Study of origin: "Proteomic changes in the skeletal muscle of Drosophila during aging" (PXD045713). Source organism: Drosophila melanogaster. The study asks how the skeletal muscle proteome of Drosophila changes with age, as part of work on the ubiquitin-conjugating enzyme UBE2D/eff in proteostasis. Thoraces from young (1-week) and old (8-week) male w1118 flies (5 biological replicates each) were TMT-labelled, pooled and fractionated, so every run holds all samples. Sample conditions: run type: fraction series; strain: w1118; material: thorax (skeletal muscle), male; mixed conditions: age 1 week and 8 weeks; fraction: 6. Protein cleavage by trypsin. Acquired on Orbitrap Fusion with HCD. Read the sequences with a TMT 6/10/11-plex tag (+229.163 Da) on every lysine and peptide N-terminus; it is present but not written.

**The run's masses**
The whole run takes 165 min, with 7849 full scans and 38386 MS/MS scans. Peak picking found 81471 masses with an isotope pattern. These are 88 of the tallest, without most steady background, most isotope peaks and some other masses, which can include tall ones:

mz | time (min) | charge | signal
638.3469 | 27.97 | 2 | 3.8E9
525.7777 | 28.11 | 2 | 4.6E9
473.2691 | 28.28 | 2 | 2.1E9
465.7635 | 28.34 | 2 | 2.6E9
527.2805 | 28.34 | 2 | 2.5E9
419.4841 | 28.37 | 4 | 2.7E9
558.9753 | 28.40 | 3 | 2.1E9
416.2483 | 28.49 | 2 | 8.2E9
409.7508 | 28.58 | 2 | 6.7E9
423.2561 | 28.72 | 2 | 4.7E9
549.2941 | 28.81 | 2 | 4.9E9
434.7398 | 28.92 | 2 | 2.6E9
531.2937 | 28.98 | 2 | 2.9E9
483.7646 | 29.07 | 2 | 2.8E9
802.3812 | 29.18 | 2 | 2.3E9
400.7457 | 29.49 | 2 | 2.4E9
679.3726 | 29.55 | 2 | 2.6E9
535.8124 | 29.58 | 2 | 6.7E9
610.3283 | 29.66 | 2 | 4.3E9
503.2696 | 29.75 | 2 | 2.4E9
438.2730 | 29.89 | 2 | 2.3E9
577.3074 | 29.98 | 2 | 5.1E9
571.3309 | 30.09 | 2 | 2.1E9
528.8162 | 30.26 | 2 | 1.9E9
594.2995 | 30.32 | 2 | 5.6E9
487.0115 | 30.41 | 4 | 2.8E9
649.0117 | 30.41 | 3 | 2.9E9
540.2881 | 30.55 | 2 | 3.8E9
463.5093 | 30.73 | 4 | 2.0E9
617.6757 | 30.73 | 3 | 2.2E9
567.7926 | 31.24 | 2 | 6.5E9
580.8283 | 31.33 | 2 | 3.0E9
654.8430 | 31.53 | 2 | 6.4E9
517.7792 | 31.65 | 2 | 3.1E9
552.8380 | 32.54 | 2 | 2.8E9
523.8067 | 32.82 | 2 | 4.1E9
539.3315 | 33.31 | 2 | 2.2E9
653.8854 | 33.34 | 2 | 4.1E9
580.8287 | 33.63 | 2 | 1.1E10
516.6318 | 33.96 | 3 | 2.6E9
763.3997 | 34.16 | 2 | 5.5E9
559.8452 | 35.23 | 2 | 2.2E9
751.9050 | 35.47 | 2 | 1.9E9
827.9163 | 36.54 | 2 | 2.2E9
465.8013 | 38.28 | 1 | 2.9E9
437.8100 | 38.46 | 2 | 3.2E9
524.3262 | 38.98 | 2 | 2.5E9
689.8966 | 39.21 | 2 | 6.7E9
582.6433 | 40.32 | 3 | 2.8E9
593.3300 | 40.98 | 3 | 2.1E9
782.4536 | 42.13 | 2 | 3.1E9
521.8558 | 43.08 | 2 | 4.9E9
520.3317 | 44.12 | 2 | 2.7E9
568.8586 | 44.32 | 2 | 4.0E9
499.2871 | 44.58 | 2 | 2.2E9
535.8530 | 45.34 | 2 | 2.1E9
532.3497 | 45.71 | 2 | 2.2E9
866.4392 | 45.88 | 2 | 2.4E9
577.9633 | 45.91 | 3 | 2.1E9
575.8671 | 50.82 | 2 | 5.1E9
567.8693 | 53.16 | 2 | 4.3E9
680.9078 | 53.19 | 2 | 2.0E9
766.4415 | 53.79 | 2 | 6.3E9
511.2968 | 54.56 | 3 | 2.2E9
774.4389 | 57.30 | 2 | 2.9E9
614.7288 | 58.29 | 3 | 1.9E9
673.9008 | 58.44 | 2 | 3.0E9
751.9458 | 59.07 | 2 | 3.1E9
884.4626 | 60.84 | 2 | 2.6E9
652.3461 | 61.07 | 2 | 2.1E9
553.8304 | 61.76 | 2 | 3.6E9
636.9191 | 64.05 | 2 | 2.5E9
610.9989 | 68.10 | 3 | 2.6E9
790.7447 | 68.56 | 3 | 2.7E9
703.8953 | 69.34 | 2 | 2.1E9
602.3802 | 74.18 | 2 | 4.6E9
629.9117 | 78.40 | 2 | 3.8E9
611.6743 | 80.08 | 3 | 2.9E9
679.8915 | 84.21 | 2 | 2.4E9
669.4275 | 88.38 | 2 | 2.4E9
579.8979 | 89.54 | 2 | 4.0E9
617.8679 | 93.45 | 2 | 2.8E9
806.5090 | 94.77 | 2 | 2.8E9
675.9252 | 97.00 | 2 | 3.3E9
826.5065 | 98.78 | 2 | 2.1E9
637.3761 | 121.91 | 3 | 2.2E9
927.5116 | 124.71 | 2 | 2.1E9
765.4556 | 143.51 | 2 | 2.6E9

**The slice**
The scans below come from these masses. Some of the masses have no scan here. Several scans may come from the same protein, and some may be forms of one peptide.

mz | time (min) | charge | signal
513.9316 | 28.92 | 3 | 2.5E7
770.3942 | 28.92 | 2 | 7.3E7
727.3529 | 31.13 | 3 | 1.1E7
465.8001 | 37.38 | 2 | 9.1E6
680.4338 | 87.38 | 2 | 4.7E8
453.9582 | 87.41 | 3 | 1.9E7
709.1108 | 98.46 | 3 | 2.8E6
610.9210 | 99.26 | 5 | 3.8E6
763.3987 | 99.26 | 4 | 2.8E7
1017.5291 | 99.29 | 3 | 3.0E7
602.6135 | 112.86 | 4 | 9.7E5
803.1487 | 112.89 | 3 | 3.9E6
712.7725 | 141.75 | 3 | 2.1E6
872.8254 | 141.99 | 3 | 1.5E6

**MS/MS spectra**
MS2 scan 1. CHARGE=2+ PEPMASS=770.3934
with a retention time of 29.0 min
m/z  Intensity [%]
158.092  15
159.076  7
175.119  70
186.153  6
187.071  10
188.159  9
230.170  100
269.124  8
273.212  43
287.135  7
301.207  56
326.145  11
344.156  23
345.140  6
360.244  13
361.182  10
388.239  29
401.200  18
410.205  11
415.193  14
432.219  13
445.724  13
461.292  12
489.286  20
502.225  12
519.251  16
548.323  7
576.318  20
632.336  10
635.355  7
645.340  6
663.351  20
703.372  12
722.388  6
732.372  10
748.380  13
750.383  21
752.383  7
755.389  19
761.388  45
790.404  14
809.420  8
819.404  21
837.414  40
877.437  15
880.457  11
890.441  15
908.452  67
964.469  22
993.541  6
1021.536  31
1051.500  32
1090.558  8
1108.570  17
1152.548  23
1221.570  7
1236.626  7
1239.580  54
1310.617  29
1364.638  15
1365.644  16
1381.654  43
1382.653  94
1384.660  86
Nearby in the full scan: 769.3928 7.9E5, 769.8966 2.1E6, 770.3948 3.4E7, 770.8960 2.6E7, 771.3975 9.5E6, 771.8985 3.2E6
Likeliest peptide: ASTSSSSALSAGER (0.99)
Ion assignments:
158.09 y1-NH3+
159.08 int SA
175.12 y1+
187.07 int GE
230.17 whole tag
273.21 a1+
287.14 y2-NH3+
301.21 b1+
344.16 y3-NH3+
345.14 int SAGE
360.24 a2+
361.18 y3+
388.24 b2+
415.19 y4-NH3+
432.22 y4+
461.29 a3+
489.29 b3+
502.23 y5-NH3+
519.25 y5+
548.32 a4+
576.32 b4+
632.34 y6+
635.36 a5+
645.34 b5-H2O+
663.35 b5+
703.37 y7+
722.39 a6+
732.37 b6-H2O+
750.38 b6+
761.39 precursor-H2O++
790.40 y8+
809.42 a7+
819.40 b7-H2O+
837.41 b7+
877.44 y9+
880.46 a8+
890.44 b8-H2O+
908.45 b8+
964.47 y10+
993.54 a9+
1021.54 b9+
1051.50 y11+
1090.56 b10-H2O+
1108.57 b10+
1152.55 y12+
1221.57 y13-H2O+
1236.63 b12+
1239.58 y13+

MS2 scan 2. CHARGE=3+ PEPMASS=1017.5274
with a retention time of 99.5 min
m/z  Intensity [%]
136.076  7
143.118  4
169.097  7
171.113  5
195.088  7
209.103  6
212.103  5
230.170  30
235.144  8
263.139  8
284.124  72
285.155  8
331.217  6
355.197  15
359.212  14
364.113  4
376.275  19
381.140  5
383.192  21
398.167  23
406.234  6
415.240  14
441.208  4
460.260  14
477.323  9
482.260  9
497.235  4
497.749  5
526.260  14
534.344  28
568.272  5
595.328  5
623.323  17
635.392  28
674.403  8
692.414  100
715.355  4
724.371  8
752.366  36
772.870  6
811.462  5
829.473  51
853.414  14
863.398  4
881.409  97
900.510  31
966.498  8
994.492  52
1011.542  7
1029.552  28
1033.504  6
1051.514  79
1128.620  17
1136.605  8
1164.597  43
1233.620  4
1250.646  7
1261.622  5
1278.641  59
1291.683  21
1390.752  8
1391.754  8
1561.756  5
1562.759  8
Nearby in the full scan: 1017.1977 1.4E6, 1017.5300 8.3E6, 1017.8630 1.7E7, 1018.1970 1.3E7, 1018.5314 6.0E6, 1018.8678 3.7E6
Likeliest peptide: ETYEEIGLNPADVVYVEAHGTGTK (0.99)
Ion assignments:
136.08 Imm-Y
143.12 int IG-CO
169.10 int PA
171.11 int IG
195.09 int HG
209.10 int AH
212.10 int NP
230.17 whole tag
235.14 int VY-CO
263.14 int VY
284.12 int PAD
285.16 int GLN
331.22 a1+
359.21 b1+
376.28 y1+
383.19 int PADV
398.17 int NPAD
406.23 y6-H2O++
415.24 y6++
460.26 b2+
477.32 y2+
482.26 int PADVV
534.34 y3+
595.33 a3+
623.32 b3+
635.39 y4+
674.40 y5-H2O+
692.41 y5+
724.37 a4+
752.37 b4+
811.46 y6-H2O+
829.47 y6+
853.41 a5+
863.40 b5-H2O+
881.41 b5+
900.51 y7+
966.50 a6+
994.49 b6+
1029.55 y8+
1033.50 b7-H2O+
1051.51 b7+
1128.62 y9+
1136.61 a8+
1164.60 b8+
1250.65 a9+
1261.62 b9-NH3+
1278.64 b9+
1291.68 y10+
1390.75 y11+
1391.75 y11+ M+1
1561.76 b12+
1562.76 b12+ M+1

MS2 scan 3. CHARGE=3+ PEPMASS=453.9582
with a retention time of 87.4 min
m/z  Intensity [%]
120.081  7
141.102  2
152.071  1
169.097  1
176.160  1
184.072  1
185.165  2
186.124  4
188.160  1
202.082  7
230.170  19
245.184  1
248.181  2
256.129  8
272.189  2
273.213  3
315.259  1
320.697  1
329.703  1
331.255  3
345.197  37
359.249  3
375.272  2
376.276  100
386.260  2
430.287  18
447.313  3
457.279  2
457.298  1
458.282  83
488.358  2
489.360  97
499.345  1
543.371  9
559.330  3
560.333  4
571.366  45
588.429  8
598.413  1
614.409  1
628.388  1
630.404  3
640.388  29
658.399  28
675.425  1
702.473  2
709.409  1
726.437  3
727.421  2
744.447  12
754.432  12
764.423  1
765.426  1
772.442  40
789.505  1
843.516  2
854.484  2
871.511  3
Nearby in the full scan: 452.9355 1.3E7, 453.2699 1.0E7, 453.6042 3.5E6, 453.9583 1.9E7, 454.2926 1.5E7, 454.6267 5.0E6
Likeliest peptide: DLISNVLK (0.99)
Ion assignments:
184.07 int SN-H2O
202.08 int SN
230.17 whole tag
245.18 y2++
345.20 b1+
359.25 y1-NH3+
376.28 y1+
430.29 a2+
458.28 b2+
489.36 y2+
543.37 a3+
571.37 b3+
588.43 y3+
630.40 a4+
640.39 b4-H2O+
658.40 b4+
702.47 y4+
744.45 a5+
754.43 b5-H2O+
772.44 b5+
789.51 y5+
843.52 a6+
854.48 b6-NH3+
871.51 b6+

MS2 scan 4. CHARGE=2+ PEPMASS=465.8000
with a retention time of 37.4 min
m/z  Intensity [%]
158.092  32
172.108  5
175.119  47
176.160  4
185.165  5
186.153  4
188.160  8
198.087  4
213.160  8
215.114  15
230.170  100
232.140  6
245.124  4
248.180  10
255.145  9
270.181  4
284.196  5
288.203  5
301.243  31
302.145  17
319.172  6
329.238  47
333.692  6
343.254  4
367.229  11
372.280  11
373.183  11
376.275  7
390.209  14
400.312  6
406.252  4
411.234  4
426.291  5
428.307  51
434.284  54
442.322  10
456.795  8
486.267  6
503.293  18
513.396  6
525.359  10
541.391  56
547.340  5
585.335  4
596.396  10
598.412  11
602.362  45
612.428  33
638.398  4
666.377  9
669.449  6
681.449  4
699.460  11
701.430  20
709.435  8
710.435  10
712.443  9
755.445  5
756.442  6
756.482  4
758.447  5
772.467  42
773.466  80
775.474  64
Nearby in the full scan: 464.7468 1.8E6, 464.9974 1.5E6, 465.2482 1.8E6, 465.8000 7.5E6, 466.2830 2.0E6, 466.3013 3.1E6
Likeliest peptide: VVLASGR (0.90)
Ion assignments:
158.09 y1-NH3+
175.12 y1+
185.17 int VL-CO
213.16 int VL
215.11 y2-NH3+
230.17 whole tag
232.14 y2+
284.20 int VLA
301.24 a1+
302.15 y3-NH3+
319.17 y3+
329.24 b1+
373.18 y4-NH3+
390.21 y4+
400.31 a2+
428.31 b2+
456.80 precursor-H2O++
486.27 y5-NH3+
503.29 y5+
513.40 a3+
541.39 b3+
585.34 y6-NH3+
602.36 y6+
612.43 b4+
681.45 b5-H2O+
699.46 b5+
756.48 b6+

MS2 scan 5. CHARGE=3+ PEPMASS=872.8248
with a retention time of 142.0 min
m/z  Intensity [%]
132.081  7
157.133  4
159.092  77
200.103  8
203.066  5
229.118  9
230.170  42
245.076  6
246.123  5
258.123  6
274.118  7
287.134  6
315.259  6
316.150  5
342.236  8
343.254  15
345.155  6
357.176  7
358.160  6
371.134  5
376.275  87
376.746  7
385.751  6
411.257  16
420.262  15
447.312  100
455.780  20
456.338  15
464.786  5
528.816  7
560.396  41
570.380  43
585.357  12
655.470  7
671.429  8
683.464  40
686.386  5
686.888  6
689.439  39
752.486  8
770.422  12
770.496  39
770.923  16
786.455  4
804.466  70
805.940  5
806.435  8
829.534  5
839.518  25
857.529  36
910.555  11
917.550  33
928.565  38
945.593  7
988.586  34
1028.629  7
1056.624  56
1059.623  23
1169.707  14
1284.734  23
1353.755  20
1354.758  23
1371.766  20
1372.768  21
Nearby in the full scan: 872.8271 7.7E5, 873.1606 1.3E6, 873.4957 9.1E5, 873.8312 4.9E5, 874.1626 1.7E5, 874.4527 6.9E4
Likeliest peptide: LLNLSSAQLDSWAAIDELAK (0.99)
Ion assignments:
159.09 Imm-W
200.10 int AQ
203.07 int DS
229.12 int LD
230.17 whole tag
245.08 int DE
246.12 int SW-CO
258.12 int WA
274.12 int SW
287.13 int SAQ
315.26 a1+
316.15 int LDS
343.25 b1+
345.16 int SWA
357.18 int QLD
358.16 int IDE
376.28 y1+
447.31 y2+
456.34 b2+
560.40 y3+
570.38 b3+
655.47 a4+
671.43 y4-H2O+
683.46 b4+
689.44 y4+
752.49 b5-H2O+
770.50 b5+
786.46 y5-H2O+
804.47 y5+
829.53 a6+
839.52 b6-H2O+
857.53 b6+
910.56 b7-H2O+
917.55 y6+
928.57 b7+
988.59 y7+
1028.63 a8+
1056.62 b8+
1059.62 y8+
1169.71 b9+
1284.73 b10+
1353.76 b11-H2O+
1354.76 b11-H2O+ M+1
1371.77 b11+
1372.77 b11+ M+1

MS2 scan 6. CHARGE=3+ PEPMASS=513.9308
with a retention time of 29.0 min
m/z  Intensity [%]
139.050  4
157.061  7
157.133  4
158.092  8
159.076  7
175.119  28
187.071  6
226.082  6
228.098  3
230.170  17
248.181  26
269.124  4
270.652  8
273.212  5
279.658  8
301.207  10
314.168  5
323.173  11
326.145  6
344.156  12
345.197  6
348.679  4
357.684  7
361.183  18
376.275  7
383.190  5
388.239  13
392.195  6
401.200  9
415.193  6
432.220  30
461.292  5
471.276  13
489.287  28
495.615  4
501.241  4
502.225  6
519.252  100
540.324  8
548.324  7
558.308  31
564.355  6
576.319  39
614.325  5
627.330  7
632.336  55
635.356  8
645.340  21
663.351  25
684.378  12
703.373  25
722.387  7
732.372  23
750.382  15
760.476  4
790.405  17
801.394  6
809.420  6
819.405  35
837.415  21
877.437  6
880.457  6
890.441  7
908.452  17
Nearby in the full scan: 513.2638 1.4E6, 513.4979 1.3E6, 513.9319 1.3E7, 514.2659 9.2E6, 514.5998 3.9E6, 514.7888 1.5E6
Same neutral mass as scan 1, at another charge and at about the same time. Recurring here: scan 1's y1+, y3+, y4+, y5+, y6+, y7+, y8+ and y9+.
Likeliest peptide: ASTSSSSALSAGER (0.99)
Ion assignments:
158.09 y1-NH3+
159.08 int SA
175.12 y1+
187.07 int GE
230.17 whole tag
273.21 a1+
301.21 b1+
344.16 y3-NH3+
361.18 y3+
388.24 b2+
415.19 y4-NH3+
432.22 y4+
461.29 a3+
471.28 b3-H2O+
489.29 b3+
501.24 y5-H2O+
502.23 y5-NH3+
519.25 y5+
548.32 a4+
558.31 b4-H2O+
576.32 b4+
614.33 y6-H2O+
632.34 y6+
635.36 a5+
645.34 b5-H2O+
663.35 b5+
703.37 y7+
722.39 a6+
732.37 b6-H2O+
750.38 b6+
790.41 y8+
809.42 a7+
819.41 b7-H2O+
837.42 b7+
877.44 y9+
880.46 a8+
890.44 b8-H2O+
908.45 b8+

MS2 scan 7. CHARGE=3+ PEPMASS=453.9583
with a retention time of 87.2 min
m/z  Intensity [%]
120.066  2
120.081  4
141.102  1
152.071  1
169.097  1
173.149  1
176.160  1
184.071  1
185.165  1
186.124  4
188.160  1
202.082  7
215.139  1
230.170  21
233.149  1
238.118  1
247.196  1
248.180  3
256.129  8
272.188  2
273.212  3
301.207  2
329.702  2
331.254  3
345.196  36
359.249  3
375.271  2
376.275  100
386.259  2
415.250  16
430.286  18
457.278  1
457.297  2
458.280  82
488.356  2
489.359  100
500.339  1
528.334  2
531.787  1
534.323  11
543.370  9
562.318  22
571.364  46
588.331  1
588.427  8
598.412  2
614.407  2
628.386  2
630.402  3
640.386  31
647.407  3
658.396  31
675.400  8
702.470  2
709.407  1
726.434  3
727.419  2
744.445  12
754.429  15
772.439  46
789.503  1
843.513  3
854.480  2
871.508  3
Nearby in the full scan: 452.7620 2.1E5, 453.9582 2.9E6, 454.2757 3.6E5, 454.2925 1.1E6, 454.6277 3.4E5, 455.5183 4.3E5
Same precursor as scan 3 and at about the same time. The peaks in common include that scan's b4+, b5+, b6+, y1+, y2+, y3+, y4+ and y5+.
Likeliest peptide: DLISNVLK (0.99)
Ion assignments:
184.07 int SN-H2O
202.08 int SN
230.17 whole tag
345.20 b1+
359.25 y1-NH3+
376.28 y1+
430.29 a2+
458.28 b2+
489.36 y2+
543.37 a3+
571.36 b3+
588.43 y3+
630.40 a4+
640.39 b4-H2O+
658.40 b4+
702.47 y4+
744.45 a5+
754.43 b5-H2O+
772.44 b5+
789.50 y5+
843.51 a6+
854.48 b6-NH3+
871.51 b6+

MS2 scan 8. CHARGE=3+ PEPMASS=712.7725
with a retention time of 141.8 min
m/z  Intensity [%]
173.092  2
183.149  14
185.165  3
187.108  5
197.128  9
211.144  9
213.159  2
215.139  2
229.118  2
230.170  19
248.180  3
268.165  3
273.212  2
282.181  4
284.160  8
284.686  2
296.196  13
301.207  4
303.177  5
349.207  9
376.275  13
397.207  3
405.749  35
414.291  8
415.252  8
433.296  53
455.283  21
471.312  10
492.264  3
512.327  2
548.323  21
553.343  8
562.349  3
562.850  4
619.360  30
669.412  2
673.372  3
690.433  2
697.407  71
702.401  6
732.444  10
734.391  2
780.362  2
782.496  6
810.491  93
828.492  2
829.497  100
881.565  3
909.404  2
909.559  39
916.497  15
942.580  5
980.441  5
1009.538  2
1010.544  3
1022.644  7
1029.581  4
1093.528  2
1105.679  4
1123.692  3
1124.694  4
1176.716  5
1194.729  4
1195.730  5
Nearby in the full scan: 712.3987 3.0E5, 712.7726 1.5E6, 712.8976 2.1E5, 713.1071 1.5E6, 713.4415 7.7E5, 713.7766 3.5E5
Likeliest peptide: ALGPELVLTAIPLADGK (0.99)
Ion assignments:
173.09 int TA
183.15 int IP-CO
185.17 int LV-CO
197.13 int LT-H2O
211.14 int IP
213.16 int LV
215.14 int LT
230.17 whole tag
268.17 int LGP
273.21 a1+
282.18 int AIP
301.21 b1+
376.28 y1+
397.21 int LGPE
414.29 b2+
415.25 y6++
433.30 y2+
455.28 int ELVL
471.31 b3+
548.32 y3+
619.36 y4+
669.41 a5+
697.41 b5+
732.44 y5+
782.50 a6+
810.49 b6+
829.50 y6+
881.57 a7+
909.56 b7+
942.58 y7+
1022.64 b8+
1105.68 b9-H2O+
1123.69 b9+
1124.69 b9+ M+1
1176.72 b10-H2O+
1194.73 b10+
1195.73 b10+ M+1

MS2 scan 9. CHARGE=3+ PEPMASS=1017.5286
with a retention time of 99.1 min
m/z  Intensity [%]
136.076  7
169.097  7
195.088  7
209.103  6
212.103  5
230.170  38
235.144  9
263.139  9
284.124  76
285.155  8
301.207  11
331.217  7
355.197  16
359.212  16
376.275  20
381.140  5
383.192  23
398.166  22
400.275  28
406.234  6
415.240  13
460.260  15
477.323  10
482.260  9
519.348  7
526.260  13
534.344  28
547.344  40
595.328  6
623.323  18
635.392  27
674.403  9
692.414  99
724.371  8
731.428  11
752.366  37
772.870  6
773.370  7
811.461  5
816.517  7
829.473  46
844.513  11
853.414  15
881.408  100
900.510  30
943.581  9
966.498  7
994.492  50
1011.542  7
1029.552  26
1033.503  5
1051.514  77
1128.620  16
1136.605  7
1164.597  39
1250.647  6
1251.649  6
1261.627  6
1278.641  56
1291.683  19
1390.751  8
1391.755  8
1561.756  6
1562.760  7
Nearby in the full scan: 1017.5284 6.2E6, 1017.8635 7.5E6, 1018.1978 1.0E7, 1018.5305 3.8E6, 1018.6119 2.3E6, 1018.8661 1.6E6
Same precursor as scan 2 and at about the same time. Recurring here: scan 2's y5+, y6+, y6++, y7+, y8+, y9+, y10+ and y11+.
Likeliest peptide: ETYEEIGLNPADVVYVEAHGTGTK (0.99)
Ion assignments:
136.08 Imm-Y
169.10 int PA
195.09 int HG
209.10 int AH
212.10 int NP
230.17 whole tag
235.14 int VY-CO
263.14 int VY
284.12 int PAD
285.16 int GLN
331.22 a1+
359.21 b1+
376.28 y1+
383.19 int PADV
398.17 int NPAD
406.23 y6-H2O++
415.24 y6++
460.26 b2+
477.32 y2+
482.26 int PADVV
534.34 y3+
595.33 a3+
623.32 b3+
635.39 y4+
674.40 y5-H2O+
692.41 y5+
724.37 a4+
752.37 b4+
811.46 y6-H2O+
829.47 y6+
853.41 a5+
881.41 b5+
900.51 y7+
966.50 a6+
994.49 b6+
1029.55 y8+
1033.50 b7-H2O+
1051.51 b7+
1128.62 y9+
1136.61 a8+
1164.60 b8+
1250.65 a9+
1251.65 a9+ M+1
1278.64 b9+
1291.68 y10+
1390.75 y11+
1391.76 y11+ M+1
1561.76 b12+
1562.76 b12+ M+1

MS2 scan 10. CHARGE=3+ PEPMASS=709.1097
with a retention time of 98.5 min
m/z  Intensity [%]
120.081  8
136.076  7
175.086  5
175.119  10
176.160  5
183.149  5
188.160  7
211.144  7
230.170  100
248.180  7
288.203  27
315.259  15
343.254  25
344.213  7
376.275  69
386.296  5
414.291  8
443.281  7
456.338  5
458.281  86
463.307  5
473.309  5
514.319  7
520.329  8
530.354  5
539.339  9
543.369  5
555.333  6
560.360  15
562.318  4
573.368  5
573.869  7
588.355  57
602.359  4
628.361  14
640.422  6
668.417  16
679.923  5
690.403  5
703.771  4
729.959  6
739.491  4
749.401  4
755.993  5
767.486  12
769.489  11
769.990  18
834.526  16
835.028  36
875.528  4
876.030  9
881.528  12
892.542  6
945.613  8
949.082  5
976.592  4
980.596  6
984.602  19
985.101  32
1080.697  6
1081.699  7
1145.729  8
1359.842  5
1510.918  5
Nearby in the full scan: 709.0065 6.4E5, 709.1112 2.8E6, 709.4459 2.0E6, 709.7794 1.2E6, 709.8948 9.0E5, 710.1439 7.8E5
Likeliest peptide: LDPLVNVSLKPDK (0.99)
Ion assignments:
183.15 int PL-CO
211.14 int PL
230.17 whole tag
315.26 a1+
343.25 b1+
376.28 y1+
458.28 b2+
473.31 y4++
555.33 b3+
573.37 y6++
573.87 y6++ M+1
588.36 y3+
640.42 a4+
668.42 b4+
679.92 y8++
739.49 a5+
767.49 b5+
769.49 b10++
769.99 b10++ M+1
834.53 y11++
875.53 b12++
876.03 b12++ M+1
881.53 b6+
945.61 y4+
980.60 b7+
1145.73 y6+

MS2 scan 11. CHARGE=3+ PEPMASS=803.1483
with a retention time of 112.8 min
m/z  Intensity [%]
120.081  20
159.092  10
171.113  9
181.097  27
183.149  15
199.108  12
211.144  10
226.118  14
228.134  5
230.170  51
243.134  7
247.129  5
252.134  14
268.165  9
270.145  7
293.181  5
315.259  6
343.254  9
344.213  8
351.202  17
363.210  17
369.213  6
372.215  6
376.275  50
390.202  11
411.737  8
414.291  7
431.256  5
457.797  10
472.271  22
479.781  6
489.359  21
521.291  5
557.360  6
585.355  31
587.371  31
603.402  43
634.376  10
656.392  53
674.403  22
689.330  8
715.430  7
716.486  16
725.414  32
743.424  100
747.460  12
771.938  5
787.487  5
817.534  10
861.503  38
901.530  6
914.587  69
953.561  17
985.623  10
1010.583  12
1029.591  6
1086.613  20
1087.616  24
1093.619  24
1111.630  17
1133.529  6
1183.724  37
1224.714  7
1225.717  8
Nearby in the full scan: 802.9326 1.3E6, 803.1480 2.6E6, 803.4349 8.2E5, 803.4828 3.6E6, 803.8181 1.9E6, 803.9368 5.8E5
Likeliest peptide: NQLASPIGTLPTAPTINLK (0.99)
Ion assignments:
171.11 int IG
181.10 int PT-H2O
183.15 int PI-CO
199.11 int PT
211.14 int PI
228.13 int IN
230.17 whole tag
252.13 int PTA-H2O
268.17 int PIG
270.15 int PTA
344.21 b1+
369.21 int LASP
376.28 y1+
457.80 y6++
472.27 b2+
489.36 y2+
557.36 a3+
585.36 b3+
603.40 y3+
656.39 b4+
715.43 a5+
716.49 y4+
725.41 b5-H2O+
743.42 b5+
817.53 y5+
914.59 y6+
953.56 b7+
985.62 y7+
1010.58 b8+
1093.62 b9-H2O+
1111.63 b9+
1183.72 y9+
1224.71 b10+
1225.72 b10+ M+1

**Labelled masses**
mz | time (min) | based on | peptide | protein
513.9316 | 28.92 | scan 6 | ASTSSSSALSAGER | brp
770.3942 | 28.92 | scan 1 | ASTSSSSALSAGER | brp
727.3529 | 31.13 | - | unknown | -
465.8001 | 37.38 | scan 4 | VVLASGR | FASN1
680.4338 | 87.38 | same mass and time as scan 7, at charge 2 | DLISNVLK | FASN1
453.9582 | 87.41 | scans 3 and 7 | DLISNVLK | FASN1
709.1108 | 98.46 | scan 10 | LDPLVNVSLKPDK | MIP04546p (C6SUV9)
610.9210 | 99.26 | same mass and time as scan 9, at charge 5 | ETYEEIGLNPADVVYVEAHGTGTK | FASN1
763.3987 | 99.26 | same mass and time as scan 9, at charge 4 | ETYEEIGLNPADVVYVEAHGTGTK | FASN1
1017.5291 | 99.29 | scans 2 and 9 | ETYEEIGLNPADVVYVEAHGTGTK | FASN1
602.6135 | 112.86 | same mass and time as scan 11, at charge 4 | NQLASPIGTLPTAPTINLK | MIP04546p (C6SUV9)
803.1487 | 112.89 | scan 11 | NQLASPIGTLPTAPTINLK | MIP04546p (C6SUV9)
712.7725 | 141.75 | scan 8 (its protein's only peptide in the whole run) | ALGPELVLTAIPLADGK | CG2691 (rests on one peptide)
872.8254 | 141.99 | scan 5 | LLNLSSAQLDSWAAIDELAK | MIP04546p (C6SUV9)

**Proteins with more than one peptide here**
- Scans 2, 3, 4, 7 and 9: 3 peptides of Fatty acid synthase (FASN1, B7Z001). These scans cover residues 415-438, 562-568 and 1528-1535 of its 2540 residues.
- Scans 5, 10 and 11: 3 peptides of MIP04546p (CG12214-RB, C6SUV9). These scans cover residues 121-139, 263-282 and 365-377 of its 459 residues.